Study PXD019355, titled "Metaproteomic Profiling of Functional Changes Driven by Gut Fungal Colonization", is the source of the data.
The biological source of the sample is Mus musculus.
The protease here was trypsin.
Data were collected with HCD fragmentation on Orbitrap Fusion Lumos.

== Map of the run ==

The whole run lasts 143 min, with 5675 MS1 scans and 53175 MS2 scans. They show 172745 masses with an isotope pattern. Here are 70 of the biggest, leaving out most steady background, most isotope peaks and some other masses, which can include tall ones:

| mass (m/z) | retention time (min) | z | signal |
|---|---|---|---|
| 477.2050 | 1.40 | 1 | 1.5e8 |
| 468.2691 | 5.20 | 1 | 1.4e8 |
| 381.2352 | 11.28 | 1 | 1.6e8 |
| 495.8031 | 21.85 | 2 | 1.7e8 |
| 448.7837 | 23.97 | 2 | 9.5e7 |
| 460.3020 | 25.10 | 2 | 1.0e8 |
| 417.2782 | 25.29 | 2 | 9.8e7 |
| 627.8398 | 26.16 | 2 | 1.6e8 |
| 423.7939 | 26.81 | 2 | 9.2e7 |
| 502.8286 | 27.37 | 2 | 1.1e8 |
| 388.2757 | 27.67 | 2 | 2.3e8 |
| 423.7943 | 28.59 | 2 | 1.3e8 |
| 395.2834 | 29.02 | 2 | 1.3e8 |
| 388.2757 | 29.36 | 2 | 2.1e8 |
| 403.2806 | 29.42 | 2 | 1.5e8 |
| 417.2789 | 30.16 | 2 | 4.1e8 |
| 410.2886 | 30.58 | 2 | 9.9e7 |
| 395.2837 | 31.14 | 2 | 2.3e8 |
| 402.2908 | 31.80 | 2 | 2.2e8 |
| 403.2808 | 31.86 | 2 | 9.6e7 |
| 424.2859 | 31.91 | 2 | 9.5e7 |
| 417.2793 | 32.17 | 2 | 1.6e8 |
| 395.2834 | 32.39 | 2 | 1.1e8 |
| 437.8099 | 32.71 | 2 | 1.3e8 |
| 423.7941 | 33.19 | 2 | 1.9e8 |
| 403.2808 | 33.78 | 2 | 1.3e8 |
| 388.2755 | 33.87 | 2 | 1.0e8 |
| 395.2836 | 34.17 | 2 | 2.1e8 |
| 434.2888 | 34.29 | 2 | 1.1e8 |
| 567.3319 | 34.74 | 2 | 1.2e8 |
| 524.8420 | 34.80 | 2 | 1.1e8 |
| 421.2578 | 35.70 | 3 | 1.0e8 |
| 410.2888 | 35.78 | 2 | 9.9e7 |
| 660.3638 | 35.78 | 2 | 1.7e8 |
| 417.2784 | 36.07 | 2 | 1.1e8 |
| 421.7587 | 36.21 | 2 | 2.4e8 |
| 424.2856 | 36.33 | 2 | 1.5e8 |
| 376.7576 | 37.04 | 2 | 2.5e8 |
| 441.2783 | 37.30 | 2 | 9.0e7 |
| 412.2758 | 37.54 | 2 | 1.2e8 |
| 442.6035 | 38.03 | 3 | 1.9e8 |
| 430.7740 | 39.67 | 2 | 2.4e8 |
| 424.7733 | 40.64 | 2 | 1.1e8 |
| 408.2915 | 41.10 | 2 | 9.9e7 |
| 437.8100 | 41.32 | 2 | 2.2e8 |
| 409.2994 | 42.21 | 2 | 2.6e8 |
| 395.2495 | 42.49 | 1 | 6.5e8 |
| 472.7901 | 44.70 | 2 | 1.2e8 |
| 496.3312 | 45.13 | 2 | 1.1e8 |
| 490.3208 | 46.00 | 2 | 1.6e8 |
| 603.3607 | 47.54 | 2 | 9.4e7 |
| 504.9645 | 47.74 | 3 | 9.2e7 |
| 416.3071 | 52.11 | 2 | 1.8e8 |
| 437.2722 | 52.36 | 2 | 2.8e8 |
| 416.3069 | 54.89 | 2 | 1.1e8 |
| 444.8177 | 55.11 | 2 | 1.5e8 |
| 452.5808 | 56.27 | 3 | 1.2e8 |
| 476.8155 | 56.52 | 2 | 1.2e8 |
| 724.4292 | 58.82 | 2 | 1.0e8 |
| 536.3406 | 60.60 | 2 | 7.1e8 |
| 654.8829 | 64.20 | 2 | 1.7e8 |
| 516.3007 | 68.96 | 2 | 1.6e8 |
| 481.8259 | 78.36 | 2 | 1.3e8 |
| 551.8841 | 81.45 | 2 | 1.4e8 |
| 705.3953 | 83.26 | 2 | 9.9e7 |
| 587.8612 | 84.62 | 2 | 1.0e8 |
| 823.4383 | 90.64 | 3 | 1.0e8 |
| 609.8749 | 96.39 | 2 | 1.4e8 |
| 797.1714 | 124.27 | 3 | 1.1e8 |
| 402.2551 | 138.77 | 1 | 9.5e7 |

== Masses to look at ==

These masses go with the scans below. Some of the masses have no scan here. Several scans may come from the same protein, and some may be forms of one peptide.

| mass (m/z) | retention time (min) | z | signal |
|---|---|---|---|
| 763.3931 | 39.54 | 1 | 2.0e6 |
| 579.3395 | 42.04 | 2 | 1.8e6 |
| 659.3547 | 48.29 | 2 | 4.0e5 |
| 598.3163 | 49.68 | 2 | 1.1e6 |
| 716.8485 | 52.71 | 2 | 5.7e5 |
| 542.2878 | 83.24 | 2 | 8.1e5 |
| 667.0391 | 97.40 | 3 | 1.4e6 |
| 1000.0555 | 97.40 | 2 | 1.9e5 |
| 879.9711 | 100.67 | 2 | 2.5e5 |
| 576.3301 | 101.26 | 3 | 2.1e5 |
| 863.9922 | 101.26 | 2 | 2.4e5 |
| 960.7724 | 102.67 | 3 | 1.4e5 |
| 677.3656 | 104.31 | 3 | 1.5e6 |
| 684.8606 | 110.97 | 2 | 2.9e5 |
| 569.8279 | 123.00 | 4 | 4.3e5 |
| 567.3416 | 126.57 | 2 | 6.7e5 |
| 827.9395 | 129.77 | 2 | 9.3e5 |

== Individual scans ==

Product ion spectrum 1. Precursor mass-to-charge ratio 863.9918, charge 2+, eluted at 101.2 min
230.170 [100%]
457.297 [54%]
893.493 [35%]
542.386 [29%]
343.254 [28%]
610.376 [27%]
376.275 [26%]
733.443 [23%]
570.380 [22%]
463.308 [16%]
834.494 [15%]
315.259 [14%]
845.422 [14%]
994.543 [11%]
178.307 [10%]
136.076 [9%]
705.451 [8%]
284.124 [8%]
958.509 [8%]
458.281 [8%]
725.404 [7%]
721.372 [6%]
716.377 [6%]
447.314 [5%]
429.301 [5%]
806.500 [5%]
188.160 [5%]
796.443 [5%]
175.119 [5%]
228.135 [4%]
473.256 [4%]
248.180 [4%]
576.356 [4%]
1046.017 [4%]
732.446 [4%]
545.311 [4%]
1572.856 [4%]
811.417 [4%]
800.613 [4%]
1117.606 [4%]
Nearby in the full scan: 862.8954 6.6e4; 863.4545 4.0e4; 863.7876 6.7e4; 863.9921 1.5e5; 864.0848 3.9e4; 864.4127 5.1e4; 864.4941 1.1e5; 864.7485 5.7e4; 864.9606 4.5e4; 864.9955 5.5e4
Rank 1: [+229.1629]-LNIYTPADFSK[+229.1629] (prob. 99%)
Protein: Carboxylesterase 1F (Ces1f, Q91WU0)
Fragment ions: 376.275: y1, 463.308: y2, 610.376: y3, 725.404: y4, 796.443: y5, 893.493: y6, 994.543: y7, 343.254: b1, 457.297: b2, 570.380: b3, 733.443: b4, 834.494: b5, 1117.606: b8, 315.259: a1, 429.301: a2, 542.386: a3, 705.451: a4, 806.500: a5, 228.135: internal NI, 284.124: internal PAD, 136.076: Imm-Y, 230.170: cleaved tag

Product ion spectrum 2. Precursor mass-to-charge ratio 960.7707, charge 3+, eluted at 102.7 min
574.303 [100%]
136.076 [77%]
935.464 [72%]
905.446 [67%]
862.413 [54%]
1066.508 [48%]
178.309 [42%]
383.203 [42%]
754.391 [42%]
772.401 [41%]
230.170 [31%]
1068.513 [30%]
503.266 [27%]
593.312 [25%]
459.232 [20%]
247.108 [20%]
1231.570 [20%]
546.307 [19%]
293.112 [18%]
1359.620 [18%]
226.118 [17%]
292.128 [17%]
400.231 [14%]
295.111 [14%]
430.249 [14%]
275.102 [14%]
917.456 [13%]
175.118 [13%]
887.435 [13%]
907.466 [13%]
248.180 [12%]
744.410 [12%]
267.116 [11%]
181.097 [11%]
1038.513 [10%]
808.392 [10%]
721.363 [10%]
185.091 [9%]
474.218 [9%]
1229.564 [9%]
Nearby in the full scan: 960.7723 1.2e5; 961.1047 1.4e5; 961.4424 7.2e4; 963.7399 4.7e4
Rank 1: [+229.1629]-DTGAPTYMYEYQYYPSFSSPQR (prob. 98%)
Protein: Carboxylesterase 1F (Ces1f, Q91WU0)
Fragment ions: 175.118: y1, 400.231: y3, 721.363: y6, 808.392: y7, 905.446: y8, 1068.513: y9, 1231.570: y10, 1359.620: y11, 503.266: b3, 574.303: b4, 772.401: b6, 935.464: b7, 1066.508: b8, 1229.564: b9, 383.203: y3-NH3, 887.435: y8-H2O, 754.391: b6-H2O, 917.456: b7-H2O, 546.307: a4, 744.410: a6, 907.466: a7, 1038.513: a8, 185.091: internal PS, 226.118: internal PQ, 267.116: internal YM-CO, 275.102: internal YE-H2O, 292.128: internal YQ, 293.112: internal YE, 295.111: internal YM, 136.076: Imm-Y, 230.170: cleaved tag

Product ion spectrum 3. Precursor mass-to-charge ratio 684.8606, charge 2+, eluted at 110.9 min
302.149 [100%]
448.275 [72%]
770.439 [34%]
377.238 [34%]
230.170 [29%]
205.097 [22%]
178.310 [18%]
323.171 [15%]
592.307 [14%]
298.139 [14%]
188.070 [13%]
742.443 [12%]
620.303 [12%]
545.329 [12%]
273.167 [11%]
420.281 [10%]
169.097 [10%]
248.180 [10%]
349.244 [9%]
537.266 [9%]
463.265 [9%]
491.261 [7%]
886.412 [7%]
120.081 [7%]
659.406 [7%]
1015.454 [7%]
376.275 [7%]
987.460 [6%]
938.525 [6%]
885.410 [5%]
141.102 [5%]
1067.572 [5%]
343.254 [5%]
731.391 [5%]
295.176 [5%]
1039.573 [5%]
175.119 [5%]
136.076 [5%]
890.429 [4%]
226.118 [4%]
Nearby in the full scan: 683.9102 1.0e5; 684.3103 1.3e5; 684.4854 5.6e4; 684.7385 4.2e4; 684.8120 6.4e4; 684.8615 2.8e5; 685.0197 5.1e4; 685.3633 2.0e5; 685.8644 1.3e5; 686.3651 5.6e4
Rank 1: [+229.1629]-FAPPQPAEPW (prob. 99%)
Protein: Carboxylesterase 1F (Ces1f, Q91WU0) (or a close relative)
Fragment ions: 205.097: y1, 302.149: y2, 377.238: b1, 448.275: b2, 545.329: b3, 770.439: b5, 938.525: b7, 1067.572: b8, 349.244: a1, 420.281: a2, 742.443: a5, 1039.573: a8, 141.102: internal AP-CO, 169.097: internal AP, 226.118: internal PQ, 298.139: internal PAE, 323.171: internal PPQ, 491.261: internal PPQPA, 620.303: internal PPQPAE, 120.081: Imm-F, 230.170: cleaved tag

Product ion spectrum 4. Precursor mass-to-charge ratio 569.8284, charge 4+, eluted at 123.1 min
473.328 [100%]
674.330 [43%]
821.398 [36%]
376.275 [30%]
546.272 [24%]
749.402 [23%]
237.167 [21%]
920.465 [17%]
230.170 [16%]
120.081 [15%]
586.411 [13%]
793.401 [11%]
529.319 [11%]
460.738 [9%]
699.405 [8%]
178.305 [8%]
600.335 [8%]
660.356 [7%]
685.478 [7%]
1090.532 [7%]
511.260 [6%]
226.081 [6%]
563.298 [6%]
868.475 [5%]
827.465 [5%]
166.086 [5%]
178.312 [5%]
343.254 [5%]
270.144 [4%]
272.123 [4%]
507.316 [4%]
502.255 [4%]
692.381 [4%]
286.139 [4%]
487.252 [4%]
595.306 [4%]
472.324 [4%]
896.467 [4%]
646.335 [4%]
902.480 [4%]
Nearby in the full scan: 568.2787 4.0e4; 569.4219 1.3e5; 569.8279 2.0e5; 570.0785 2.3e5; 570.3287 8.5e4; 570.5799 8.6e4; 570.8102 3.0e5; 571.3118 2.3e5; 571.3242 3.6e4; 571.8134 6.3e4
Rank 1: [+229.1629]-NSDQFVTSVLDGVVLPK[+229.1629] (prob. 99%)
Protein: Carboxylesterase 1F (Ces1f, Q91WU0)
Fragment ions: 376.275: y1, 473.328: y2, 237.167: y2^2, 586.411: y3, 685.478: y4, 546.272: b3, 674.330: b4, 821.398: b5, 920.465: b6, 1090.532: b8-H2O, 646.335: a4, 793.401: a5, 272.123: internal DGV, 286.139: internal LDG, 120.081: Imm-F, 230.170: cleaved tag

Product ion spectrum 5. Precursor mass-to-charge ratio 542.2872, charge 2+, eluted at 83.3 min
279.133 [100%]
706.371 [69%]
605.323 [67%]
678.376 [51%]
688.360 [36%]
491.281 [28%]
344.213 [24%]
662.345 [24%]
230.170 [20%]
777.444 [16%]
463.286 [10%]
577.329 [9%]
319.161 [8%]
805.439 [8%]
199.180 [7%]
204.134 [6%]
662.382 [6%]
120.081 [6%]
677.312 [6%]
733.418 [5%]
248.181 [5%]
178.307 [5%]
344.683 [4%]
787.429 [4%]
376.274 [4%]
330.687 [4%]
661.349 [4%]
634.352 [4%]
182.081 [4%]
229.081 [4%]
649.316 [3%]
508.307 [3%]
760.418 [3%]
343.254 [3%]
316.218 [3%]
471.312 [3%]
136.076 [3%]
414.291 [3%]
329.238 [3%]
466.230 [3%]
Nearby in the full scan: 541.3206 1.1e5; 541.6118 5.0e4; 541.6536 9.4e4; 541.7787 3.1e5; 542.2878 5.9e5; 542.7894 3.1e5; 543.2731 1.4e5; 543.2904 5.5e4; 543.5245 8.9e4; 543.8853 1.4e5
Rank 1: [+229.1629]-NFNTVPY (prob. 99%)
Protein: Carboxylesterase 1F (Ces1f, Q91WU0) (or a close relative)
Fragment ions: 182.081: y1, 279.133: y2, 344.213: b1, 491.281: b2, 605.323: b3, 706.371: b4, 805.439: b5, 688.360: b4-H2O, 787.429: b5-H2O, 316.218: a1, 463.286: a2, 577.329: a3, 678.376: a4, 777.444: a5, 120.081: Imm-F, 136.076: Imm-Y, 230.170: cleaved tag

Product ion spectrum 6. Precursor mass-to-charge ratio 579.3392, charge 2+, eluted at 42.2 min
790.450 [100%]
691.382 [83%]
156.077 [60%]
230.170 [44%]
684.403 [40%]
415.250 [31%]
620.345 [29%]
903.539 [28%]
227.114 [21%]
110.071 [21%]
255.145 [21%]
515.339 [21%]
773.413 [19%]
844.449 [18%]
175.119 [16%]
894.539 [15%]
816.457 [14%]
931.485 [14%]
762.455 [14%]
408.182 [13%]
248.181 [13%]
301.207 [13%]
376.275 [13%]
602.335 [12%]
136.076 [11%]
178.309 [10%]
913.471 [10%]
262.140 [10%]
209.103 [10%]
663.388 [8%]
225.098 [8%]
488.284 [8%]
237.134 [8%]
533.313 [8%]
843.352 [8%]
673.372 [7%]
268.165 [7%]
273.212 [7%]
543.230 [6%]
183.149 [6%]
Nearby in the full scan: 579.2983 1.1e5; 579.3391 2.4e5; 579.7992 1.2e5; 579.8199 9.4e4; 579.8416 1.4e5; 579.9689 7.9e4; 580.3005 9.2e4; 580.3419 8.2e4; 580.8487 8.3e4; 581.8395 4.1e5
Rank 1: [+229.1629]-TTTSAVIVH (prob. 99%)
Protein: Carboxylesterase 1F (Ces1f, Q91WU0)
Fragment ions: 156.077: y1, 255.145: y2, 533.313: b3, 620.345: b4, 691.382: b5, 790.450: b6, 903.539: b7, 237.134: y2-H2O, 602.335: b4-H2O, 673.372: b5-H2O, 663.388: a5, 762.455: a6, 110.071: Imm-H, 230.170: cleaved tag

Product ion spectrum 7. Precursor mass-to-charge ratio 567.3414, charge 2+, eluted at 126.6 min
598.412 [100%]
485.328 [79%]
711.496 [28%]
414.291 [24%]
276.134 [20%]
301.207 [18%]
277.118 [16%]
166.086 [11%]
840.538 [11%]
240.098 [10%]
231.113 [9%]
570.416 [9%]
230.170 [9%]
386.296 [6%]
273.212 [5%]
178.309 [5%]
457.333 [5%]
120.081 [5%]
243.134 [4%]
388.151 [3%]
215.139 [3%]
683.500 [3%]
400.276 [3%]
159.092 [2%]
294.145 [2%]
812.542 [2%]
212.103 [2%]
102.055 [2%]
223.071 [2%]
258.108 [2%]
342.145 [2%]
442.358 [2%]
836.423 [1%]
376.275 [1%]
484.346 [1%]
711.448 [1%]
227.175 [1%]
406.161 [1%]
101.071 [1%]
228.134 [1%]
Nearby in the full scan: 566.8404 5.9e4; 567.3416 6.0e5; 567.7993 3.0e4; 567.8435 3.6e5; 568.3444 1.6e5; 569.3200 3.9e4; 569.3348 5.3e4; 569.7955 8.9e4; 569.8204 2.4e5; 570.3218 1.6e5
Rank 1: [+229.1629]-AIALLEQF (prob. 99%)
Protein: Carboxylesterase 1F (Ces1f, Q91WU0)
Fragment ions: 166.086: y1, 294.145: y2, 301.207: b1, 414.291: b2, 485.328: b3, 598.412: b4, 711.496: b5, 840.538: b6, 276.134: y2-H2O, 277.118: y2-NH3, 406.161: y3-NH3, 273.212: a1, 386.296: a2, 457.333: a3, 570.416: a4, 683.500: a5, 812.542: a6, 215.139: internal LE-CO, 227.175: internal LL, 240.098: internal EQ-H2O, 243.134: internal LE, 258.108: internal EQ, 101.071: Imm-Q, 102.055: Imm-E, 120.081: Imm-F, 230.170: cleaved tag

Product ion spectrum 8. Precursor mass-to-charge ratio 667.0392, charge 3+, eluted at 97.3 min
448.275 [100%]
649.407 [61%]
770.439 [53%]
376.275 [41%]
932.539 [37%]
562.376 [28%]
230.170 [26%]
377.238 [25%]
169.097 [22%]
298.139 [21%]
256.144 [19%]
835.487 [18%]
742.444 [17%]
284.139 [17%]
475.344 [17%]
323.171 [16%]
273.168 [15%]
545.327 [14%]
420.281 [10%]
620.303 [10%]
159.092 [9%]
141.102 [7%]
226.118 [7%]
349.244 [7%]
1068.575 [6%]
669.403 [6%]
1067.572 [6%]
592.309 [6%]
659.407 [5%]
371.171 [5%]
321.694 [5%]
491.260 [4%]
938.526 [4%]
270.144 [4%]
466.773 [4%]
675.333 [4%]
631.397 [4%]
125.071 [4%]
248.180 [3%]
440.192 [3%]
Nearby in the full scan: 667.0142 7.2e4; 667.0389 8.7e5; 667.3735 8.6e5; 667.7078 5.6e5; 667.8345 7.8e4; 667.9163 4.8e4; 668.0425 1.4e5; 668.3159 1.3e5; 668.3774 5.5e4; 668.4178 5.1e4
Compared with scan 3, the neutral mass is about 630.39 Da heavier. Recurring here: scan 3's b1, b2, b3, b5, b7 and b8. Shifted by that mass: scan 3's y1 to 835.487 (y5 here), y2 to 932.539 (y6 here).
Rank 1: [+229.1629]-FAPPQPAEPWSSVK[+229.1629] (prob. 99%)
Protein: Carboxylesterase 1F (Ces1f, Q91WU0) (or a close relative)
Fragment ions: 376.275: y1, 475.344: y2, 562.376: y3, 649.407: y4, 835.487: y5, 932.539: y6, 466.773: y6^2, 377.238: b1, 448.275: b2, 545.327: b3, 770.439: b5, 938.526: b7, 1067.572: b8, 631.397: y4-H2O, 349.244: a1, 420.281: a2, 742.444: a5, 141.102: internal AP-CO, 169.097: internal AP, 226.118: internal PQ, 256.144: internal PW-CO, 284.139: internal PW, 298.139: internal PAE, 323.171: internal PPQ, 371.171: internal PWS, 491.260: internal PPQPA, 620.303: internal PPQPAE, 159.092: Imm-W, 230.170: cleaved tag, 1068.575: b8 M+1

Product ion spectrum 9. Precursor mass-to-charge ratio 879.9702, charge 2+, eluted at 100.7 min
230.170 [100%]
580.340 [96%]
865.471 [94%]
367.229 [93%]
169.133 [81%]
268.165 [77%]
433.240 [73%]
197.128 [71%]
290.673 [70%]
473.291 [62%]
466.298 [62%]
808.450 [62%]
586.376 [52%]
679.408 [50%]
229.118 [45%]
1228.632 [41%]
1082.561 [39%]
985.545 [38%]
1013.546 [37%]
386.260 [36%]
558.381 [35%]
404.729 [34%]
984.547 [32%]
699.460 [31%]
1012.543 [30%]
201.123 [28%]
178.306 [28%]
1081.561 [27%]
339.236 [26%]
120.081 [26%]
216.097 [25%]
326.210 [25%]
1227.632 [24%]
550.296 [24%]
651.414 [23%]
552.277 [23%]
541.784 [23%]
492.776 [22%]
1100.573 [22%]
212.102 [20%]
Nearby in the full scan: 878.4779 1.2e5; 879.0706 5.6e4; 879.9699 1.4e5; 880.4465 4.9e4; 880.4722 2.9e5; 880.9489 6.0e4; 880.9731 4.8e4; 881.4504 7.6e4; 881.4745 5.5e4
Rank 1: [+229.1629]-HVNVEGFSQPVAVF (prob. 99%)
Protein: Carboxylesterase 1F (Ces1f, Q91WU0)
Fragment ions: 367.229: b1, 466.298: b2, 580.340: b3, 679.408: b4, 808.450: b5, 865.471: b6, 1012.543: b7, 1227.632: b9, 1081.561: b8-H2O, 339.236: a1, 651.414: a4, 984.547: a7, 268.165: internal PVA, 120.081: Imm-F, 230.170: cleaved tag, 985.545: a7 M+1, 1013.546: b7 M+1

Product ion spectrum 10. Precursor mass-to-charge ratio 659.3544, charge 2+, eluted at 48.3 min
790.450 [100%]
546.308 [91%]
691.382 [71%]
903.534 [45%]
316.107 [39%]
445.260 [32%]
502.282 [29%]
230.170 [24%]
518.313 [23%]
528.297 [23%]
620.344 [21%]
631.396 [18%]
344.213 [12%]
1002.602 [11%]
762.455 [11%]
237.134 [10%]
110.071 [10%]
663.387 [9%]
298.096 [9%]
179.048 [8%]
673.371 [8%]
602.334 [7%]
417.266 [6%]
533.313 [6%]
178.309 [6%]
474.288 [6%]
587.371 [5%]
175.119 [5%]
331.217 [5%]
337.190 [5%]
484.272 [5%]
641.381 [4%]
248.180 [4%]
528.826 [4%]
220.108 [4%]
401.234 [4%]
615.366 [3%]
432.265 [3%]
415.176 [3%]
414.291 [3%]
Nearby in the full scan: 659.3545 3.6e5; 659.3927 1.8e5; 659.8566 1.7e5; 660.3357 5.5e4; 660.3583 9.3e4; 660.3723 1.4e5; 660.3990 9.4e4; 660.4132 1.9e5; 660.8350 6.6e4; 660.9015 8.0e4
Compared with scan 6, the neutral mass is about 160.03 Da heavier. Shared peaks include scan 6's b3, b4, b5, b6 and b7. Moved by the same mass: scan 6's y1 to 316.107 (y2 here), y2 to 415.176 (y3 here).
Rank 1: [+229.1629]-TTTSAVIVHC[+57.0215] (prob. 99%)
Protein: Carboxylesterase 1F (Ces1f, Q91WU0)
Fragment ions: 179.048: y1, 316.107: y2, 415.176: y3, 331.217: b1, 432.265: b2, 533.313: b3, 620.344: b4, 691.382: b5, 790.450: b6, 903.534: b7, 1002.602: b8, 298.096: y2-H2O, 602.334: b4-H2O, 673.371: b5-H2O, 663.387: a5, 762.455: a6, 237.134: internal VH, 110.071: Imm-H, 230.170: cleaved tag

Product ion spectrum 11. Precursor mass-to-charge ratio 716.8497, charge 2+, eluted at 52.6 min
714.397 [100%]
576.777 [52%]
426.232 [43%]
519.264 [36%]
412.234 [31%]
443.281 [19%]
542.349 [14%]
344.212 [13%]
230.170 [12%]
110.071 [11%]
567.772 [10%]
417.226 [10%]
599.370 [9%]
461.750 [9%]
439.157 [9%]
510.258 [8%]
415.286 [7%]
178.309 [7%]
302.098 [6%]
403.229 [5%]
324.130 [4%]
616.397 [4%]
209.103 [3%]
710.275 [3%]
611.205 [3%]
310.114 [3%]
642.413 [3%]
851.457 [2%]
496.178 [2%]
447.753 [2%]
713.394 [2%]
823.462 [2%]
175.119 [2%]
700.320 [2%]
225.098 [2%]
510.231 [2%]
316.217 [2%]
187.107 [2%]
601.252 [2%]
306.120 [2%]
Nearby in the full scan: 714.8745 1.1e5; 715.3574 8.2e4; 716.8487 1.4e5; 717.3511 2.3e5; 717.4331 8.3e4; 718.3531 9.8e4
Rank 1: [+229.1629]-NVVGDHADDVY (prob. 99%)
Protein: Carboxylesterase 1F (Ces1f, Q91WU0)
Fragment ions: 344.212: b1, 443.281: b2, 542.349: b3, 599.370: b4, 714.397: b5, 851.457: b6, 426.232: b6^2, 461.750: b7^2, 519.264: b8^2, 576.777: b9^2, 417.226: b6-H2O^2, 510.258: b8-H2O^2, 567.772: b9-H2O^2, 316.217: a1, 415.286: a2, 823.462: a6, 209.103: internal HA, 302.098: internal ADD, 310.114: internal GDH, 324.130: internal DHA, 439.157: internal DHAD, 110.071: Imm-H, 230.170: cleaved tag

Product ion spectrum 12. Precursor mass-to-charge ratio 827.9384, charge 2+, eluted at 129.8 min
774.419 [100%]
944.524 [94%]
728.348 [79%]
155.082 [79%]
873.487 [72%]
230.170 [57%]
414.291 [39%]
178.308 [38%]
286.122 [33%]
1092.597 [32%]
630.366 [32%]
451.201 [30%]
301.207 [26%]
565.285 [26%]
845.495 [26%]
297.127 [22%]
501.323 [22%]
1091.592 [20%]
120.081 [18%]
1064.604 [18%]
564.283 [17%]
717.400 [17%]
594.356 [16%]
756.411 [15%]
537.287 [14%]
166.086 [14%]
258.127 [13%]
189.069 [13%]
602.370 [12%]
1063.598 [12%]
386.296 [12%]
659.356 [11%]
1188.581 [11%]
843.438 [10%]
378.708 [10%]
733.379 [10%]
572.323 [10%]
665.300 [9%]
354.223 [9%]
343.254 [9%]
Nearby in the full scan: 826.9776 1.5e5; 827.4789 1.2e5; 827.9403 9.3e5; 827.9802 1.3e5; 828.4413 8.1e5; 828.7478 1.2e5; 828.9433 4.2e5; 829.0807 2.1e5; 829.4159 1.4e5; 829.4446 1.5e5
Rank 1: [+229.1629]-AISESGVAFIPGMF (prob. 99%)
Protein: Carboxylesterase 1F (Ces1f, Q91WU0)
Fragment ions: 166.086: y1, 297.127: y2, 451.201: y4, 564.283: y5, 301.207: b1, 414.291: b2, 501.323: b3, 630.366: b4, 717.400: b5, 774.419: b6, 873.487: b7, 944.524: b8, 1091.592: b9, 756.411: b6-H2O, 386.296: a2, 602.370: a4, 845.495: a7, 1063.598: a9, 155.082: internal PG, 189.069: internal GM, 286.122: internal PGM, 120.081: Imm-F, 230.170: cleaved tag

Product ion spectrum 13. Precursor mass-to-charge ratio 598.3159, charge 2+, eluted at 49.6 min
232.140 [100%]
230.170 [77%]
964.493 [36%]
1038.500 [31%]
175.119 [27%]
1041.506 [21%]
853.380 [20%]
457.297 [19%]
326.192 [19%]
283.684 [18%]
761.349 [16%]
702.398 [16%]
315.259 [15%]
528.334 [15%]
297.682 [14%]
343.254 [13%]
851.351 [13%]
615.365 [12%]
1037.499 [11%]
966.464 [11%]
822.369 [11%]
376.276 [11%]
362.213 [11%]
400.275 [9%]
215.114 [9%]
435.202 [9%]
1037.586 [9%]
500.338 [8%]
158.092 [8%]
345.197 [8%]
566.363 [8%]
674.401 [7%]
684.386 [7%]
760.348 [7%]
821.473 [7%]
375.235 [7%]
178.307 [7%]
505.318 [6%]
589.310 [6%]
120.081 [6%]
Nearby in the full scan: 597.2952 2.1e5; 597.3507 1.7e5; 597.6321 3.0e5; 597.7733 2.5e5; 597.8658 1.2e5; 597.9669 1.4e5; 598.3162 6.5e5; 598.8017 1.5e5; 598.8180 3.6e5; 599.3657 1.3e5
Rank 1: [+229.1629]-LGGASSFDGR (prob. 99%)
Protein: Carboxylesterase 1F (Ces1f, Q91WU0)
Fragment ions: 175.119: y1, 232.140: y2, 853.380: y9, 343.254: b1, 400.275: b2, 457.297: b3, 528.334: b4, 615.365: b5, 702.398: b6, 964.493: b8, 158.092: y1-NH3, 215.114: y2-NH3, 684.386: b6-H2O, 315.259: a1, 500.338: a4, 674.401: a6, 589.310: precursor-H2O^2, 120.081: Imm-F, 230.170: cleaved tag

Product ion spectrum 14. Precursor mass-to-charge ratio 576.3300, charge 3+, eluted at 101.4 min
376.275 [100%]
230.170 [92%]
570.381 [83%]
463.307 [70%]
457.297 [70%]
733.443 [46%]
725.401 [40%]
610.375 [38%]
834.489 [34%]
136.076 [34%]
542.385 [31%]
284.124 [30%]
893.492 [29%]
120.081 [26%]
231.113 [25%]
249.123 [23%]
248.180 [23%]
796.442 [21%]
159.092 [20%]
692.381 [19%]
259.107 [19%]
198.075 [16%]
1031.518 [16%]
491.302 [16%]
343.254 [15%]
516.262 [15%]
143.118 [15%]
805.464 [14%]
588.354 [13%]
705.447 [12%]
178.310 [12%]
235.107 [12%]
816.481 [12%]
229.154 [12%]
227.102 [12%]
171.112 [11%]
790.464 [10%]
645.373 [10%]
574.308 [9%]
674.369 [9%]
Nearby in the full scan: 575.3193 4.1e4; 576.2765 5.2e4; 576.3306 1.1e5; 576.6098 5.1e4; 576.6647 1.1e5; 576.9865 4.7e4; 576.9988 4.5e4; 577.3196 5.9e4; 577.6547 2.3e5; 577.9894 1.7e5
Same neutral mass as scan 1, in a different charge state and at about the same time. The peaks in common include that scan's b4, b5, y1, y2, y3, y4, y5 and y6.
Rank 1: [+229.1629]-LNIYTPADFSK[+229.1629] (prob. 99%)
Protein: Carboxylesterase 1F (Ces1f, Q91WU0)
Fragment ions: 376.275: y1, 463.307: y2, 610.375: y3, 725.401: y4, 796.442: y5, 893.492: y6, 343.254: b1, 457.297: b2, 570.381: b3, 733.443: b4, 834.489: b5, 816.481: b5-H2O, 542.385: a3, 705.447: a4, 235.107: internal FS, 284.124: internal PAD, 120.081: Imm-F, 136.076: Imm-Y, 230.170: cleaved tag

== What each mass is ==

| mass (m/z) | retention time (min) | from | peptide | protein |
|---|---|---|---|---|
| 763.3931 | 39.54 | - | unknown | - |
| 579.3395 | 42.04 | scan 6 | [+229.1629]-TTTSAVIVH | Ces1f |
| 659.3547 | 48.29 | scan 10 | [+229.1629]-TTTSAVIVHC[+57.0215] | Ces1f |
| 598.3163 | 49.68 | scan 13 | [+229.1629]-LGGASSFDGR | Ces1f |
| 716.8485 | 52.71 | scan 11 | [+229.1629]-NVVGDHADDVY | Ces1f |
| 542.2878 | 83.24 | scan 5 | [+229.1629]-NFNTVPY | Ces1f (or a close relative) |
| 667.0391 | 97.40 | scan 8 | [+229.1629]-FAPPQPAEPWSSVK[+229.1629] | Ces1f (or a close relative) |
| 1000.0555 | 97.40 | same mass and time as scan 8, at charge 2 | [+229.1629]-FAPPQPAEPWSSVK[+229.1629] | Ces1f (or a close relative) |
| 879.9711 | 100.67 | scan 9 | [+229.1629]-HVNVEGFSQPVAVF | Ces1f |
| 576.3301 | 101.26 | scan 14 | [+229.1629]-LNIYTPADFSK[+229.1629] | Ces1f |
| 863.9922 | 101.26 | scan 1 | [+229.1629]-LNIYTPADFSK[+229.1629] | Ces1f |
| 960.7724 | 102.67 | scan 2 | [+229.1629]-DTGAPTYMYEYQYYPSFSSPQR | Ces1f |
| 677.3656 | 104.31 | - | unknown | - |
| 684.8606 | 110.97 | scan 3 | [+229.1629]-FAPPQPAEPW | Ces1f (or a close relative) |
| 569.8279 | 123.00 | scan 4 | [+229.1629]-NSDQFVTSVLDGVVLPK[+229.1629] | Ces1f |
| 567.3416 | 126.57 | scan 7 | [+229.1629]-AIALLEQF | Ces1f |
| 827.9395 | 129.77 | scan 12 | [+229.1629]-AISESGVAFIPGMF | Ces1f |

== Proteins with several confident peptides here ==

- Scans 1, 2, 3, 4, 5, 6, 7, 8, 9, 10, 11, 12, 13 and 14: 13 peptides of Carboxylesterase 1F (Ces1f, Q91WU0). These scans cover residues 37-50, 65-78, 119-129, 146-155, 243-256, 275-284, 313-329, 339-345, 376-383, 437-458 and 461-471 of its 561 residues. 3 of the peptides could also come from a close relative.